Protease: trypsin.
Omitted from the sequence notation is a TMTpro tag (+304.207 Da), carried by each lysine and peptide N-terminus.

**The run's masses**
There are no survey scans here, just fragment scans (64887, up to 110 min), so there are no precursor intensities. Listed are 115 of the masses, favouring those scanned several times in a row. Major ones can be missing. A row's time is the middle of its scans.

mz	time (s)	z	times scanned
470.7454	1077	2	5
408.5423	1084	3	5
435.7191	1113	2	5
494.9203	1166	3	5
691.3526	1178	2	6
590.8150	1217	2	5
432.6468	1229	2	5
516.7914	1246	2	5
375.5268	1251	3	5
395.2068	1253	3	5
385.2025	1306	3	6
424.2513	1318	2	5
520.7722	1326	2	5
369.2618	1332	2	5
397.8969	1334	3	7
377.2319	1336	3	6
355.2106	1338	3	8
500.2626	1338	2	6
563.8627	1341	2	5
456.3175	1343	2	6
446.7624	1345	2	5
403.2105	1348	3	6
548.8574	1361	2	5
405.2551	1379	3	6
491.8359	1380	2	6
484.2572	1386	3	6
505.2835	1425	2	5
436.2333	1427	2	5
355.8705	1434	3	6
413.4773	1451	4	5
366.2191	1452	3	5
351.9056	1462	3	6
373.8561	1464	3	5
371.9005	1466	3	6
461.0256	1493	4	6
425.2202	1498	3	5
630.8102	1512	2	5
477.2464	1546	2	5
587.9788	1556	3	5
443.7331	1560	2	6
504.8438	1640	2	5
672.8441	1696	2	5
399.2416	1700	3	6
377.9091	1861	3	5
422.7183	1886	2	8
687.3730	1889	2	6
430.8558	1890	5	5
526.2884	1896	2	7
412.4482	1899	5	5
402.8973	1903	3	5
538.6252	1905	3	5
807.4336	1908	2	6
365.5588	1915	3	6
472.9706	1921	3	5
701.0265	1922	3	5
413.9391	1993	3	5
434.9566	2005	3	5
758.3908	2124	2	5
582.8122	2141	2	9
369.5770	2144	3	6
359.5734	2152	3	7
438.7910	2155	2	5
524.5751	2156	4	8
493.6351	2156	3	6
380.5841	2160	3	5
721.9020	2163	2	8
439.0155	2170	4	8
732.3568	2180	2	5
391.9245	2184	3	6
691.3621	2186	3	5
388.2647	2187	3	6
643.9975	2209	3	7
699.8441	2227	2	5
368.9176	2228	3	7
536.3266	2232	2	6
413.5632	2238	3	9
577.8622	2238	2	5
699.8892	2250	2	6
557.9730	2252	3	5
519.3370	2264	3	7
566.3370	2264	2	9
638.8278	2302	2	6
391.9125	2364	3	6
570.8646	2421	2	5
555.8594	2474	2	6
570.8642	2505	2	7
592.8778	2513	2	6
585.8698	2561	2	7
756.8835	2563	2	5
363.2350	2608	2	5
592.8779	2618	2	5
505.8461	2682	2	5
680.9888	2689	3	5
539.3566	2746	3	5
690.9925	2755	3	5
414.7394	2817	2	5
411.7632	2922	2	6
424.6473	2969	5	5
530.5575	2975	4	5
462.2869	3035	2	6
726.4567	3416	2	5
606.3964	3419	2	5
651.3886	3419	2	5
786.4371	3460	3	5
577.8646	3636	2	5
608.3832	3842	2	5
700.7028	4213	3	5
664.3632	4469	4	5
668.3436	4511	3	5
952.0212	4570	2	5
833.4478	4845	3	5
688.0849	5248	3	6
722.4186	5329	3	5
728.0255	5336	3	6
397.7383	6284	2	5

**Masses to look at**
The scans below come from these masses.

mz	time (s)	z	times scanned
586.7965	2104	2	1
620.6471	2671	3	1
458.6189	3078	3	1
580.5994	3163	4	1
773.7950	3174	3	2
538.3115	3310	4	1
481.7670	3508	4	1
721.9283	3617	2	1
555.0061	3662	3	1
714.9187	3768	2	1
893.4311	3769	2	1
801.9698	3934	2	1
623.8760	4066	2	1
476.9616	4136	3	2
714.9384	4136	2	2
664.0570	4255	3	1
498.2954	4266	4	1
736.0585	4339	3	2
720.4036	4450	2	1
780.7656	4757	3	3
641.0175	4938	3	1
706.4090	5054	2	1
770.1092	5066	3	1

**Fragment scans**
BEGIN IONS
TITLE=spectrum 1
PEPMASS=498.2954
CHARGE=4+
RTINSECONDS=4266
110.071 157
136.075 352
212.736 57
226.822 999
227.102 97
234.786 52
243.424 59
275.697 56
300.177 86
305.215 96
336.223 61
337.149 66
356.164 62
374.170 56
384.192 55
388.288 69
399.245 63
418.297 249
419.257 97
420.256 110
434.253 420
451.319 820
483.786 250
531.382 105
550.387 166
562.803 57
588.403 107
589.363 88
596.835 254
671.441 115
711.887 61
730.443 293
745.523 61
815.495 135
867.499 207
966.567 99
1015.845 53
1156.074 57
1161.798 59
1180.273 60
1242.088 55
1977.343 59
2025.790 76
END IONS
Suggested sequence: NPTLHVPEFTVK
Estimated confidence: 99%
Alternative assignments: none
Peak annotations:
110.071	H immonium
227.102	internal PE
275.697	y2(2+)
305.215	tag ion
374.170	internal PEF
419.257	b1
434.253	b5(2+)
451.319	y1
483.786	b6(2+)
550.387	y2
589.363	a3
596.835	b8(2+)
711.887	b10-H2O(2+)
730.443	b4
867.499	b5
966.567	b6

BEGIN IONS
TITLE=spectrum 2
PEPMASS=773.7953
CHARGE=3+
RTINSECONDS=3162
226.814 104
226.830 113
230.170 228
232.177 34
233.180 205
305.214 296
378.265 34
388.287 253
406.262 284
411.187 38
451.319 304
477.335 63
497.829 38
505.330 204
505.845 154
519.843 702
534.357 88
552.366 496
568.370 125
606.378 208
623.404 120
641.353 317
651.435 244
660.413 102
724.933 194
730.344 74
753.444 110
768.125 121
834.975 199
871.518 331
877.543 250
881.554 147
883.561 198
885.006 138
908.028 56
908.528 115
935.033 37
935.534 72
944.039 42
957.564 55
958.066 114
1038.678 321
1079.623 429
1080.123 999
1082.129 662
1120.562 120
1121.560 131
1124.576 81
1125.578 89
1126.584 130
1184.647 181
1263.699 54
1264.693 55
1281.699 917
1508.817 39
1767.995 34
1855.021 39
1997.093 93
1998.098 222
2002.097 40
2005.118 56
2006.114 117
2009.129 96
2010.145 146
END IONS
Suggested sequence: TVTKPPSEGYVTK
Estimated confidence: 99%
Alternative assignments: none
Peak annotations:
305.214	tag ion
378.265	a1
406.262	b1
411.187	internal PPSE
451.319	y1
477.335	a2
505.330	b2
519.843	b4(2+)
534.357	y2-H2O
552.366	y2
568.370	b5(2+)
606.378	b3
641.353	y9(2+)
651.435	y3
660.413	b7(2+)
724.933	b8(2+)
753.444	b9(2+)
768.125	p-NH3(3+)
834.975	b10(2+)
871.518	y5
908.028	y11(2+)
908.528	y11(2+) isotope
935.033	b12(2+)
935.534	b12(2+) isotope
957.564	y12(2+)
958.066	y12(2+) isotope
1038.678	b4
1184.647	y8
1263.699	y9-H2O
1264.693	y9-H2O isotope
1281.699	y9

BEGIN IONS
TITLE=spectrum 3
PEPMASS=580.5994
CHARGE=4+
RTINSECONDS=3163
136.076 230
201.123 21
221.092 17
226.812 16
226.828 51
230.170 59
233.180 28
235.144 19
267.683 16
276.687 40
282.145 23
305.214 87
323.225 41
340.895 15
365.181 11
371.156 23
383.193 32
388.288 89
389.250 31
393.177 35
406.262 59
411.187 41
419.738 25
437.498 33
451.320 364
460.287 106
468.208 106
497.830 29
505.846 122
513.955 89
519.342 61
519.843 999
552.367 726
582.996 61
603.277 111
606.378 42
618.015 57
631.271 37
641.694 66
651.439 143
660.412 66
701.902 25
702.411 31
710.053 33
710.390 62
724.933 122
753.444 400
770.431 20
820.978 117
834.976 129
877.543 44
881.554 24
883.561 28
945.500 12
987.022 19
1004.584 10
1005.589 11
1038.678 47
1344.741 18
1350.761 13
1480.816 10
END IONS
Same neutral mass as scan 2, in a different charge state and at about the same time. Shared peaks include that scan's b4(2+), b7(2+), b8(2+), b9(2+), b10(2+), y1, y2 and y3.
Suggested sequence: TVTKPPSEGYVTK
Estimated confidence: 99%
Alternative assignments: none
Peak annotations:
136.076	Y immonium
201.123	internal VT
221.092	internal GY
267.683	y2-H2O(2+)
276.687	y2(2+)
282.145	internal PPS
305.214	tag ion
371.156	internal PSEG
406.262	b1
411.187	internal PPSE
451.320	y1
468.208	internal PPSEG
519.843	b4(2+)
552.367	y2
606.378	b3
631.271	internal PPSEGY
651.439	y3
660.412	b7(2+)
724.933	b8(2+)
753.444	b9(2+)
834.976	b10(2+)
1038.678	b4

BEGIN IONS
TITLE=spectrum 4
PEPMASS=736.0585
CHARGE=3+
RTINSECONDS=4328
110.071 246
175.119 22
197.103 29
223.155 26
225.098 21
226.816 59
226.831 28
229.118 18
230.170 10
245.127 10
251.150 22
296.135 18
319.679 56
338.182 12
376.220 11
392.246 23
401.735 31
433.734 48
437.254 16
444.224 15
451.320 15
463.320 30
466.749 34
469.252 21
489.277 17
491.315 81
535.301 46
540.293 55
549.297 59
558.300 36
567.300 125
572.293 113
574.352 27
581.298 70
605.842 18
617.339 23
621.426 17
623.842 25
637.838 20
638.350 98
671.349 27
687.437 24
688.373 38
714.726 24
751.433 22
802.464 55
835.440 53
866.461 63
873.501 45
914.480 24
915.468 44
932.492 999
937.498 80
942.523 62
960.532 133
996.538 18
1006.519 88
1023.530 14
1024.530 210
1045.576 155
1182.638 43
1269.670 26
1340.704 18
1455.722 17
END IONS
Suggested sequence: SVM[Oxidation]IDASHLPFAQNISR
Estimated confidence: 99%
Alternative assignments: none
Peak annotations:
110.071	H immonium
175.119	y1
197.103	internal SH-CO
223.155	internal HL-CO
225.098	internal SH
229.118	internal ID
245.127	y2-NH3
251.150	internal HL
296.135	internal ASH
338.182	internal SHL
392.246	b1
444.224	internal PFAQ
463.320	a2
466.749	y8(2+)
489.277	y4
491.315	b2
572.293	b8-H2O(2+)
574.352	b3-CH4SO
581.298	b8(2+)
617.339	y5
637.838	b9(2+)
638.350	b3
671.349	y6-NH3
687.437	b4-CH4SO
688.373	y6
714.726	p-CH4SO(3+)
751.433	b4
802.464	b5-CH4SO
835.440	y7
866.461	b5
873.501	b6-CH4SO
914.480	y8-H2O
915.468	y8-NH3
932.492	y8
937.498	b6
960.532	b7-CH4SO
996.538	a7
1006.519	b7-H2O
1024.530	b7
1045.576	y9
1182.638	y10
1269.670	y11
1340.704	y12
1455.722	y13

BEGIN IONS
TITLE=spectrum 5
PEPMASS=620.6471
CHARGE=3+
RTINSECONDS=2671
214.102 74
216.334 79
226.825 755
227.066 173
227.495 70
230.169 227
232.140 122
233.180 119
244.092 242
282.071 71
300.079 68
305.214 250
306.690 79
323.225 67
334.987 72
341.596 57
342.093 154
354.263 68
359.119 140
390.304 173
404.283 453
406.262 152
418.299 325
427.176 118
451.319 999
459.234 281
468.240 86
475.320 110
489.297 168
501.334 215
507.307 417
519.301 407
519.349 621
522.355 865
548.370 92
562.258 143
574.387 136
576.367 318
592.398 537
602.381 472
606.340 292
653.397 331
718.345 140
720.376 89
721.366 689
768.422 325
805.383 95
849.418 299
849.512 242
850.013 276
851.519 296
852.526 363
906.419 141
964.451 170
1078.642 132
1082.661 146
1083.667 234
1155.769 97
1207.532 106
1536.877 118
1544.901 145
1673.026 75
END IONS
Suggested sequence: VDSDQDQDMAK
Estimated confidence: 99%
Alternative assignments: none
Peak annotations:
305.214	tag ion
359.119	internal DQD
404.283	b1
451.319	y1
519.301	b2
522.355	y2
606.340	b3
653.397	y3
721.366	b4
768.422	y4
849.418	b5
964.451	b6
1207.532	b8

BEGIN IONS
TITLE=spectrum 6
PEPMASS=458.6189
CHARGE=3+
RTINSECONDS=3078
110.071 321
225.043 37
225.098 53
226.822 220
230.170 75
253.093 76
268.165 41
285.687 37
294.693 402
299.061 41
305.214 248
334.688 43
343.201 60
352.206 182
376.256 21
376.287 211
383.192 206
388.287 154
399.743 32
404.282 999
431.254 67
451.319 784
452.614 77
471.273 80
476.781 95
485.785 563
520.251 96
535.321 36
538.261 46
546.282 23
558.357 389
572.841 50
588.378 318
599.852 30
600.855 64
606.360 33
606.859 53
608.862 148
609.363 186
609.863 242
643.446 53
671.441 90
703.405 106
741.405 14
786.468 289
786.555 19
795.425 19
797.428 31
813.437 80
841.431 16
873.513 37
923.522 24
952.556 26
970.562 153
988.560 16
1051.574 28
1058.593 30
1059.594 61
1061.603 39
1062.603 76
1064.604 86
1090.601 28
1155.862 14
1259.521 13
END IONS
Suggested sequence: VPGLDHK
Estimated confidence: 99%
Alternative assignments: none
Peak annotations:
110.071	H immonium
225.098	internal DH-CO
253.093	internal DH
268.165	internal PGL
294.693	y2(2+)
305.214	tag ion
343.201	y3-H2O(2+)
352.206	y3(2+)
376.287	a1
383.192	internal PGLD
399.743	y4-H2O(2+)
404.282	b1
451.319	y1
452.614	p-H2O(3+)
476.781	y6-H2O(2+)
485.785	y6(2+)
520.251	internal PGLDH
558.357	b3
588.378	y2
643.446	a4
671.441	b4
703.405	y3
786.468	b5
873.513	y5
923.522	b6
952.556	y6-H2O
970.562	y6

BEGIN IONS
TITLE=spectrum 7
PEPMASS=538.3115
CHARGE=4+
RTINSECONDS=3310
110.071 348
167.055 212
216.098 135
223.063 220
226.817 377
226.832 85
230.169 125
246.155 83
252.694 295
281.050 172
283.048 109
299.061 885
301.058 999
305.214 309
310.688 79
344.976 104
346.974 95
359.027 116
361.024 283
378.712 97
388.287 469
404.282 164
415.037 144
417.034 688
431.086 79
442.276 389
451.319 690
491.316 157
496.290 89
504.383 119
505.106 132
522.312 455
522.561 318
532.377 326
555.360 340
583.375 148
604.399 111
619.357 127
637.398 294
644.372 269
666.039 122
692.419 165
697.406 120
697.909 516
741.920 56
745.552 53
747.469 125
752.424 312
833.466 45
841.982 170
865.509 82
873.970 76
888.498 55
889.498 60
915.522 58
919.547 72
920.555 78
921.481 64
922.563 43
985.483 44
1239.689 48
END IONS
Suggested sequence: VSLEKNDHLM[Oxidation]LAR
Estimated confidence: 90%
Alternative assignments: none
Peak annotations:
110.071	H immonium
246.155	y2
305.214	tag ion
378.712	y6(2+)
404.282	b1
442.276	y4-CH4SO
491.316	b2
522.312	p-CH4SO(4+)
522.561	p-CH4SO(4+) isotope
555.360	y5-CH4SO
583.375	b5(2+)
604.399	b3
619.357	y5
692.419	y6-CH4SO
697.909	b7(2+)
841.982	y12-CH4SO(2+)
873.970	y12(2+)
985.483	y8

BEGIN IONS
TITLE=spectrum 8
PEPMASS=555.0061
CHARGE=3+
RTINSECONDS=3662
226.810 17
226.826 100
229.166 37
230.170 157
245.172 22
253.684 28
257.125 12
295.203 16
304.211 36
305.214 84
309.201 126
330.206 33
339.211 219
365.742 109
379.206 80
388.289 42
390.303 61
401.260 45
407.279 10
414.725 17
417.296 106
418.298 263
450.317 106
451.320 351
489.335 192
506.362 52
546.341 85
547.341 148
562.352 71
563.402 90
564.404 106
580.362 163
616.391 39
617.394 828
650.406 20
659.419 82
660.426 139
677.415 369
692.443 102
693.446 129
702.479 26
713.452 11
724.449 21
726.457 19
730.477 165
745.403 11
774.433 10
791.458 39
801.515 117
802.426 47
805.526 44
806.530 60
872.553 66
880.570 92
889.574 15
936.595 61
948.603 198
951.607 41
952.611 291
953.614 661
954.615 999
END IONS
Suggested sequence: LAQIAANPEK
Estimated confidence: 99%
Alternative assignments: none
Peak annotations:
257.125	internal AAN
305.214	tag ion
330.206	y3-H2O(2+)
339.211	y3(2+)
390.303	a1
418.298	b1
451.320	y1
489.335	b2
562.352	y2-H2O
580.362	y2
617.394	b3
677.415	y3
702.479	a4
713.452	b4-NH3
730.477	b4
774.433	y4-NH3
791.458	y4
801.515	b5
872.553	b6

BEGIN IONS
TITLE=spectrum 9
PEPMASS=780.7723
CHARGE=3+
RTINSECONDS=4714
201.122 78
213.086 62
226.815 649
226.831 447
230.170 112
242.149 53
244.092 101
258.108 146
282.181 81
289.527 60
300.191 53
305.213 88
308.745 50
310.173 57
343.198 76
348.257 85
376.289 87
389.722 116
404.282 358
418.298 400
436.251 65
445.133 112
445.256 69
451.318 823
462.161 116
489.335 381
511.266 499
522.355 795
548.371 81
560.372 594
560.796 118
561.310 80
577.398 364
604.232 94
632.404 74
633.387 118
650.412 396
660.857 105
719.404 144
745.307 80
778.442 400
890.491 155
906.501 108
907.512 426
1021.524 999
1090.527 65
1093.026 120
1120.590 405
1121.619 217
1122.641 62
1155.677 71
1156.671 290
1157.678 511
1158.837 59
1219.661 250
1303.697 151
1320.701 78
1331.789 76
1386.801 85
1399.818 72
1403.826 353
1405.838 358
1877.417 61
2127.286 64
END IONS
Suggested sequence: LAAW[Dioxidation]QDVVTIQEQAK
Estimated confidence: 90%
Alternative assignments: none
Peak annotations:
201.122	internal VT
242.149	internal IQ
244.092	internal QD
258.108	internal QE
282.181	internal VVT-H2O
300.191	internal VVT
305.213	tag ion
343.198	internal TIQ
418.298	b1
445.256	y5-H2O(2+)
451.318	y1
462.161	internal W[Dioxidation]QD
489.335	b2
522.355	y2
560.372	b3
632.404	y3-H2O
633.387	y3-NH3
650.412	y3
778.442	b4
890.491	y5-NH3
906.501	b5
907.512	y5
1021.524	b6
1120.590	b7
1219.661	b8
1320.701	b9

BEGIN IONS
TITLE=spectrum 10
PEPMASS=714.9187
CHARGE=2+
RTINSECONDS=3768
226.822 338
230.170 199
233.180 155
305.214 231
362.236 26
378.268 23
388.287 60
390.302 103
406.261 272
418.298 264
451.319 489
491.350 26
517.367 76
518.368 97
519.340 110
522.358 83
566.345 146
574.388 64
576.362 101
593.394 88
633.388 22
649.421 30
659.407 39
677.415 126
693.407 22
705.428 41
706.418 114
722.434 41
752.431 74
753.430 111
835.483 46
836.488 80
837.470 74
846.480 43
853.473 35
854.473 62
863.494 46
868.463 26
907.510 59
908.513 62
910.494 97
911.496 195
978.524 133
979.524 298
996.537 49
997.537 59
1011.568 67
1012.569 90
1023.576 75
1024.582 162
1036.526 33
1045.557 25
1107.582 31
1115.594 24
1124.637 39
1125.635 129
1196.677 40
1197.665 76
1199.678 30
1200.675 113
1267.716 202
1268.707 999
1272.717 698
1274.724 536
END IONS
Suggested sequence: TLGTWDK
Estimated confidence: 99%
Alternative assignments: none
Peak annotations:
305.214	tag ion
378.268	a1
406.261	b1
451.319	y1
491.350	a2
519.340	b2
566.345	y2
576.362	b3
649.421	a4
659.407	b4-H2O
677.415	b4
752.431	y3
853.473	y4
863.494	b5
910.494	y5
978.524	b6
1023.576	y6
Apparently also in the isolation window: LVGMEAAK (2+), giving b2 517.367, y2 522.358, b3 574.388, y3 593.394, b4 705.428, y4 722.434

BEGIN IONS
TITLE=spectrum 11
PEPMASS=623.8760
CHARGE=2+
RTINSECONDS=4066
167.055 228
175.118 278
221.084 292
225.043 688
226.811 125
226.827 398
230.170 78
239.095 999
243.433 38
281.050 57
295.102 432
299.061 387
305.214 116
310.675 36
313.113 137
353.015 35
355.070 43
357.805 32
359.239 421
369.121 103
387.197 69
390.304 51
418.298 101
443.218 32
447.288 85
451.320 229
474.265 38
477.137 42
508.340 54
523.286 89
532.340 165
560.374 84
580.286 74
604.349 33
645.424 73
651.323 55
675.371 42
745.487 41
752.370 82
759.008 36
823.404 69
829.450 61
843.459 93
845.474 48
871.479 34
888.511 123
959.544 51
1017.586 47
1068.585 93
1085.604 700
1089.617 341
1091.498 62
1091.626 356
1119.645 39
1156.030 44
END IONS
Suggested sequence: LNIQN[Deamidated]ALR
Estimated confidence: 99%
Alternative assignments: none
Peak annotations:
175.118	y1
305.214	tag ion
359.239	y3
390.304	a1
418.298	b1
474.265	y4
532.340	b2
645.424	b3
829.450	y7
871.479	b5-NH3
888.511	b5
959.544	b6

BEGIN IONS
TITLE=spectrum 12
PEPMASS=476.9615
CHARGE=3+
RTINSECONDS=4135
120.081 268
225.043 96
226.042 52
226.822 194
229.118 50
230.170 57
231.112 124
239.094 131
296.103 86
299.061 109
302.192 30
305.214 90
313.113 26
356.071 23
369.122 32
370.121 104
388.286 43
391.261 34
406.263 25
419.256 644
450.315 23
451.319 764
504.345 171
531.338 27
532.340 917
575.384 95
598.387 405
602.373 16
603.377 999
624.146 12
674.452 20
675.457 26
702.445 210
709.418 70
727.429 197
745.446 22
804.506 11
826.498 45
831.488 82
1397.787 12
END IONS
Suggested sequence: NLAVEFK
Estimated confidence: 99%
Alternative assignments: none
Peak annotations:
120.081	F immonium
229.118	internal VE
305.214	tag ion
391.261	a1
419.256	b1
451.319	y1
504.345	a2
532.340	b2
575.384	a3
598.387	y2
603.377	b3
674.452	a4
702.445	b4
709.418	y3-H2O
727.429	y3
826.498	y4
831.488	b5

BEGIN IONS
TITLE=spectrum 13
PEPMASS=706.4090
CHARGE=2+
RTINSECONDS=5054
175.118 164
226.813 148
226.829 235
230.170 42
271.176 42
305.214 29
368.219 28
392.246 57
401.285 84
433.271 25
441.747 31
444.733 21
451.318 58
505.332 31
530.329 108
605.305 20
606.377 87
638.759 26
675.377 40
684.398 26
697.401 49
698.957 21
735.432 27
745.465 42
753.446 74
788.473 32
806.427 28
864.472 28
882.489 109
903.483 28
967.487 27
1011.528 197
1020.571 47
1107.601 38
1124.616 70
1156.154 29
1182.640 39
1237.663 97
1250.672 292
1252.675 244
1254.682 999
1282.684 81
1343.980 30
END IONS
Suggested sequence: SLTFEELLR
Estimated confidence: 99%
Alternative assignments: none
Peak annotations:
175.118	y1
271.176	y2-NH3
305.214	tag ion
392.246	b1
401.285	y3
505.332	b2
530.329	y4
606.377	b3
697.401	p-H2O(2+)
735.432	b4-H2O
753.446	b4
864.472	b5-H2O
882.489	b5
1011.528	b6
1020.571	y8
1124.616	b7

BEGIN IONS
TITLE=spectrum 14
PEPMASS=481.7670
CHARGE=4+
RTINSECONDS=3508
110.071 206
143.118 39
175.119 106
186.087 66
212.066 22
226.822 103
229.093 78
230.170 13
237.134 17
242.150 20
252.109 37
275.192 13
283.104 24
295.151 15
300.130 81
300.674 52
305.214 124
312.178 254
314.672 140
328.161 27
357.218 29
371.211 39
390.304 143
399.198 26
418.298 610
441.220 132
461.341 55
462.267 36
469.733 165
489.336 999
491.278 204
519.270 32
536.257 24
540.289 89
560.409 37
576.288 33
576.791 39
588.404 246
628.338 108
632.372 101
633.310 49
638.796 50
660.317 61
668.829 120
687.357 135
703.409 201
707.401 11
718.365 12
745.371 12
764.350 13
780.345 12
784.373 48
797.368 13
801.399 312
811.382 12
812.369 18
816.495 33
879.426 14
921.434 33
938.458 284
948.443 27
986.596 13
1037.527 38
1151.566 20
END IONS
Suggested sequence: LAVANNVHNFVEHR
Estimated confidence: 99%
Alternative assignments: none
Peak annotations:
110.071	H immonium
175.119	y1
186.087	internal AN
229.093	internal NN
237.134	internal VH
242.150	internal AVA
252.109	internal HN
295.151	y2-NH3
300.130	internal ANN
305.214	tag ion
312.178	y2
328.161	internal NNV
390.304	a1
399.198	internal VANN
418.298	b1
441.220	y3
461.341	a2
469.733	y7(2+)
489.336	b2
519.270	y8(2+)
540.289	y4
560.409	a3
576.288	y9(2+)
576.791	y9(2+) isotope
588.404	b3
633.310	y10(2+)
660.317	y11-NH3(2+)
668.829	y11(2+)
687.357	y5
718.365	y12(2+)
745.371	y13-NH3(2+)
784.373	y6-NH3
801.399	y6
921.434	y7-NH3
938.458	y7
986.596	b7
1037.527	y8
1151.566	y9

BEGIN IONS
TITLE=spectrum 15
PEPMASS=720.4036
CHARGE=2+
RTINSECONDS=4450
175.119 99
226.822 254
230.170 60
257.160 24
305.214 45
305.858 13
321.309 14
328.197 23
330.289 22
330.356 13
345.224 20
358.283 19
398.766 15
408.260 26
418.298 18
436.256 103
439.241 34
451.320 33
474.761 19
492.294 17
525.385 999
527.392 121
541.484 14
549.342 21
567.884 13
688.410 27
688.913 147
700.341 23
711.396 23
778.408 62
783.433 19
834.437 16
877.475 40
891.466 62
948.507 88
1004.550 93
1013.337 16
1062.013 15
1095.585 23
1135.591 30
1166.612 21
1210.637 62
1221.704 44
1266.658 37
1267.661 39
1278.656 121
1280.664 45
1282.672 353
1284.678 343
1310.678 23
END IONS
Suggested sequence: MIGDGVAFAVR
Estimated confidence: 99%
Alternative assignments: none
Peak annotations:
175.119	y1
257.160	y2-NH3
305.214	tag ion
328.197	y3-NH3
345.224	y3
408.260	a1
436.256	b1
492.294	y4
549.342	b2
711.396	p-H2O(2+)
778.408	b5
834.437	y8
877.475	b6
891.466	y9
948.507	b7
1004.550	y10
1095.585	b8
1166.612	b9

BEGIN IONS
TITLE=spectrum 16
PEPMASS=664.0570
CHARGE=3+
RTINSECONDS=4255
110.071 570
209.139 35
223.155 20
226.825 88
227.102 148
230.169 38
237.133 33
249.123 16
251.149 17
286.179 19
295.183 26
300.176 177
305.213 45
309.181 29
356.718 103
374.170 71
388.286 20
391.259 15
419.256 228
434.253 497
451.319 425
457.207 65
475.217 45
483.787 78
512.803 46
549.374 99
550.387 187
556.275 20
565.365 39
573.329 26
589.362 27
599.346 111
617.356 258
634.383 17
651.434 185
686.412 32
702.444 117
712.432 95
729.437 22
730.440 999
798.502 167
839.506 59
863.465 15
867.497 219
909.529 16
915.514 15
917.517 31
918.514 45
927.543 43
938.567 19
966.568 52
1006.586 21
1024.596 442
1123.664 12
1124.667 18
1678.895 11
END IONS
The same neutral mass as scan 1, at another charge and at about the same time. Recurring here: that scan's b1, b4, b5, b5(2+), b6, b6(2+), y1 and y2.
Suggested sequence: NPTLHVPEFTVK
Estimated confidence: 99%
Alternative assignments: none
Peak annotations:
110.071	H immonium
209.139	internal HV-CO
223.155	internal LH-CO
227.102	internal PE
237.133	internal HV
249.123	internal FT
251.149	internal LH
305.213	tag ion
374.170	internal PEF
391.259	a1
419.256	b1
434.253	b5(2+)
451.319	y1
475.217	internal PEFT
483.787	b6(2+)
512.803	y6(2+)
550.387	y2
589.362	a3
599.346	b3-H2O
617.356	b3
651.434	y3
702.444	a4
712.432	b4-H2O
730.440	b4
798.502	y4
839.506	a5
867.497	b5
909.529	y5-H2O
927.543	y5
938.567	a6
966.568	b6
1006.586	y6-H2O
1024.596	y6
1123.664	y7

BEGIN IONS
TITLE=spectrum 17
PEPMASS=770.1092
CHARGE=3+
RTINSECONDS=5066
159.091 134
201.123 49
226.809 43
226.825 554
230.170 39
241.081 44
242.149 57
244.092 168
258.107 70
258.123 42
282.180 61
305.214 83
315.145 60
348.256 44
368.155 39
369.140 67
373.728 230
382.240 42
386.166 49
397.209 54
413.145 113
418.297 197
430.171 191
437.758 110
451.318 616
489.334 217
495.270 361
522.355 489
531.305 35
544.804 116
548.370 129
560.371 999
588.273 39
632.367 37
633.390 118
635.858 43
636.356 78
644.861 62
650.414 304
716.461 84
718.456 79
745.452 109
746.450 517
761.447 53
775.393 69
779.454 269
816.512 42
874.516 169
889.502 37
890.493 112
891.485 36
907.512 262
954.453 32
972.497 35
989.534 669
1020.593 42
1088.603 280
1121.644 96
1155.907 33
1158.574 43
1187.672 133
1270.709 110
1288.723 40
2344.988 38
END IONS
Compared with scan 9, the neutral mass is about 31.99 Da lighter. Shared peaks include that scan's b1, b2, b3, y1, y2, y3 and y5. Shifted by that mass: that scan's b4 to 746.450, b5 to 874.516, b6 to 989.534, b7 to 1088.603, b8 to 1187.672.
Suggested sequence: LAAWQDVVTIQEQAK
Estimated confidence: 99%
Alternative assignments: none
Peak annotations:
159.091	W immonium
201.123	internal VT
242.149	internal IQ
244.092	internal QD
258.107	internal QE
258.123	internal AW
305.214	tag ion
315.145	internal WQ
368.155	internal QEQ-H2O
386.166	internal QEQ
418.297	b1
430.171	internal WQD
451.318	y1
489.334	b2
522.355	y2
560.371	b3
633.390	y3-NH3
650.414	y3
718.456	a4
746.450	b4
761.447	y4-H2O
779.454	y4
874.516	b5
889.502	y5-H2O
890.493	y5-NH3
907.512	y5
989.534	b6
1020.593	y6
1088.603	b7
1121.644	y7
1187.672	b8
1270.709	b9-H2O
1288.723	b9

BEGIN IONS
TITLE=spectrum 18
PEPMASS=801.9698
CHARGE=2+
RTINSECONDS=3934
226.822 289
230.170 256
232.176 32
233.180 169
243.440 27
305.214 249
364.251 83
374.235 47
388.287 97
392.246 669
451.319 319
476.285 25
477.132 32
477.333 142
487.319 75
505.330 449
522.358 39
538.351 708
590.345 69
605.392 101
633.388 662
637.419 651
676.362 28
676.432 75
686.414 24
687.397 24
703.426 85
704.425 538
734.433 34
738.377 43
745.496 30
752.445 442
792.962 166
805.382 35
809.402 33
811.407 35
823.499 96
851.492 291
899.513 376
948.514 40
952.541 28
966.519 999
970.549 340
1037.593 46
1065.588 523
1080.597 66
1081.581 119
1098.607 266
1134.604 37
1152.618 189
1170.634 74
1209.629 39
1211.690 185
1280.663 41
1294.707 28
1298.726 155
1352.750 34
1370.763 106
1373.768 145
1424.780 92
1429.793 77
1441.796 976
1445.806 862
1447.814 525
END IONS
Suggested sequence: SIQAFDVSK
Estimated confidence: 99%
Alternative assignments: none
Peak annotations:
305.214	tag ion
364.251	a1
392.246	b1
451.319	y1
477.333	a2
487.319	b2-H2O
505.330	b2
538.351	y2
605.392	a3
633.388	b3
637.419	y3
676.432	a4
686.414	b4-H2O
687.397	b4-NH3
704.425	b4
734.433	y4-H2O
752.445	y4
792.962	p-H2O(2+)
823.499	a5
851.492	b5
899.513	y5
948.514	b6-H2O
952.541	y6-H2O
966.519	b6
970.549	y6
1037.593	a7
1065.588	b7
1080.597	y7-H2O
1081.581	y7-NH3
1098.607	y7
1134.604	b8-H2O
1152.618	b8
1211.690	y8

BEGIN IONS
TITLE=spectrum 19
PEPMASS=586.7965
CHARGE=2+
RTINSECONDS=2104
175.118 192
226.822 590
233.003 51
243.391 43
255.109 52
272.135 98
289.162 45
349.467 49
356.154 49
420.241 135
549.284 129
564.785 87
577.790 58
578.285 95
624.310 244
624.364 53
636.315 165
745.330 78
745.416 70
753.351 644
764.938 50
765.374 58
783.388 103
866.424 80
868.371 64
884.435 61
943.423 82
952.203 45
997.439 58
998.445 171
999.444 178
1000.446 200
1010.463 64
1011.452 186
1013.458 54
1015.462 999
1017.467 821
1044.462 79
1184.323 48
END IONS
Suggested sequence: DESFTNR
Estimated confidence: 99%
Alternative assignments: none
Peak annotations:
175.118	y1
272.135	y2-NH3
289.162	y2
420.241	b1
549.284	b2
577.790	p-H2O(2+)
578.285	p-NH3(2+)
624.310	y5
636.315	b3
753.351	y6
765.374	b4-H2O
783.388	b4
866.424	b5-H2O
884.435	b5

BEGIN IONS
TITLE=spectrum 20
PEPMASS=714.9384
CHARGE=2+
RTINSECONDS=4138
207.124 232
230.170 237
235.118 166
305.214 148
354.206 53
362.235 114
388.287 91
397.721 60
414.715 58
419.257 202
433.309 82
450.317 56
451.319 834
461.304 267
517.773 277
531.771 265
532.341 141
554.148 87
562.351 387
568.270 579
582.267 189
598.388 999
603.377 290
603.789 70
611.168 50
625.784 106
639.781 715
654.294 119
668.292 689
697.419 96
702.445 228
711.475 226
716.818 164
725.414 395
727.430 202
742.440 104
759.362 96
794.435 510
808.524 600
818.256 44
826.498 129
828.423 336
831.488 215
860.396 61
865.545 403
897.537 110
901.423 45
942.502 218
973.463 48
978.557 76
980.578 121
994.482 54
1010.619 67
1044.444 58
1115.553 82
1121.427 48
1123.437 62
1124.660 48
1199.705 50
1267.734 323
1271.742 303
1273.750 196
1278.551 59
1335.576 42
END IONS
Same neutral mass as scan 12, in a different charge state and at about the same time. Shared peaks include scan 12's b2, b3, b4, b5, y1, y2, y3 and y4.
Suggested sequence: NLAVEFK
Estimated confidence: 99%
Alternative assignments: none
Peak annotations:
305.214	tag ion
419.257	b1
433.309	y1-H2O
451.319	y1
532.341	b2
598.388	y2
603.377	b3
702.445	b4
727.430	y3
826.498	y4
831.488	b5
897.537	y5
978.557	b6
1010.619	y6

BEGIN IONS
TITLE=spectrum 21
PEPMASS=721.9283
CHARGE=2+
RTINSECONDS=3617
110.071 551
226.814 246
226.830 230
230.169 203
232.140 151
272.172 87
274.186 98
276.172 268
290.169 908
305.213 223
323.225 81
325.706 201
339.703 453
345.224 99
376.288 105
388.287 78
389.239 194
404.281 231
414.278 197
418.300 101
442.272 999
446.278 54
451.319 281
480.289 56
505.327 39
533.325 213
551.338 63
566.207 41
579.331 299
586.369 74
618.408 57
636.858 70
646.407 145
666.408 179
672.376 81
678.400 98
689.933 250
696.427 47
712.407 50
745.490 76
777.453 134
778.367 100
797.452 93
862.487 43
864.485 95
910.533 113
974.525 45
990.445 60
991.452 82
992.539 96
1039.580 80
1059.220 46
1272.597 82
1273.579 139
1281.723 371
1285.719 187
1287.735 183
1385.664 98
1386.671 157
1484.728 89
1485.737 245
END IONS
Suggested sequence: VELMSQK
Estimated confidence: 99%
Alternative assignments: none
Peak annotations:
305.213	tag ion
376.288	a1
404.281	b1
451.319	y1
505.327	a2
533.325	b2
618.408	a3
646.407	b3
666.408	y3
777.453	b4
797.452	y4
864.485	b5
910.533	y5
974.525	b6-H2O
992.539	b6
1039.580	y6

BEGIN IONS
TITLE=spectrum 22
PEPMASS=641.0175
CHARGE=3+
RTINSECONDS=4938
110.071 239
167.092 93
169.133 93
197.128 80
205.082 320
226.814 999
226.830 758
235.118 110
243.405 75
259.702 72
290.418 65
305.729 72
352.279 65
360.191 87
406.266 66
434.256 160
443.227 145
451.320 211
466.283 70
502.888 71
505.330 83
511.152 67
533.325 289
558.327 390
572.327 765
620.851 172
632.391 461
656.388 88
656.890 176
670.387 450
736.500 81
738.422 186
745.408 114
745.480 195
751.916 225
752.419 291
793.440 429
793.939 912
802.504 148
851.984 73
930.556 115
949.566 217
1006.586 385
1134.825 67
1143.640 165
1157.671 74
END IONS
Suggested sequence: EVVIGFGHPVYTIAD
Estimated confidence: 99%
Alternative assignments: none
Peak annotations:
110.071	H immonium
169.133	internal PV-CO
197.128	internal PV
205.082	y2
235.118	internal HP
360.191	internal PVY
406.266	a1
434.256	b1
505.330	a2
533.325	b2
572.327	b8(2+)
620.851	b9(2+)
632.391	b3
670.387	b10(2+)
745.480	b4
751.916	b11(2+)
752.419	b11(2+) isotope
793.440	b12-H2O(2+)
802.504	b5
949.566	b6
1006.586	b7
1143.640	b8

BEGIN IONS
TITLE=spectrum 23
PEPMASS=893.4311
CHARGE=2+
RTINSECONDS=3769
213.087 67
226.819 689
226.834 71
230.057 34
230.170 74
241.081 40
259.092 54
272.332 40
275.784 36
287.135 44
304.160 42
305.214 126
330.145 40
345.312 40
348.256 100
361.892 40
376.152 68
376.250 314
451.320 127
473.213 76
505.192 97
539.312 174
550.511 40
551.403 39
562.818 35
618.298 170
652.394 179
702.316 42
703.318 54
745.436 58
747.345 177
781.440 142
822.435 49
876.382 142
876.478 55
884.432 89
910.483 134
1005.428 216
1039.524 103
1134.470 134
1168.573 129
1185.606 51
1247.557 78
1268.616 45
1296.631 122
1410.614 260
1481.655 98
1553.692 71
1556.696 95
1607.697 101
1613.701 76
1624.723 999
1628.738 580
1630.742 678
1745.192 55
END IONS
Suggested sequence: AYLEEEEQWER
Estimated confidence: 99%
Alternative assignments: none
Peak annotations:
287.135	y2-NH3
304.160	y2
305.214	tag ion
348.256	a1
376.250	b1
473.213	y3-NH3
539.312	b2
618.298	y4
652.394	b3
747.345	y5
781.440	b4
876.382	y6
884.432	p-H2O(2+)
910.483	b5
1005.428	y7
1039.524	b6
1134.470	y8
1168.573	b7
1247.557	y9
1296.631	b8
1410.614	y10

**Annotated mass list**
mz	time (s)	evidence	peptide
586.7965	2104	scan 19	DESFTNR
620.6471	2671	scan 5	VDSDQDQDMAK
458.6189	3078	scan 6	VPGLDHK
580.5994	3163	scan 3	TVTKPPSEGYVTK
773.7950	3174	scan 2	TVTKPPSEGYVTK
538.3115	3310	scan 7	VSLEKNDHLM[Oxidation]LAR
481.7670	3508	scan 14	LAVANNVHNFVEHR
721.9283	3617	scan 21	VELMSQK
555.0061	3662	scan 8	LAQIAANPEK
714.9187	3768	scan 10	TLGTWDK
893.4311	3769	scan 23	AYLEEEEQWER
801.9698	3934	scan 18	SIQAFDVSK
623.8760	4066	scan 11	LNIQN[Deamidated]ALR
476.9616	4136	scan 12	NLAVEFK
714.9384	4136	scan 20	NLAVEFK
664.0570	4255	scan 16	NPTLHVPEFTVK
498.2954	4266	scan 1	NPTLHVPEFTVK
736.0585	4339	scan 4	SVM[Oxidation]IDASHLPFAQNISR
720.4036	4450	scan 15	MIGDGVAFAVR
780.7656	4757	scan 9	LAAW[Dioxidation]QDVVTIQEQAK
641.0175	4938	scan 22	EVVIGFGHPVYTIAD
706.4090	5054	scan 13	SLTFEELLR
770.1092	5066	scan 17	LAAWQDVVTIQEQAK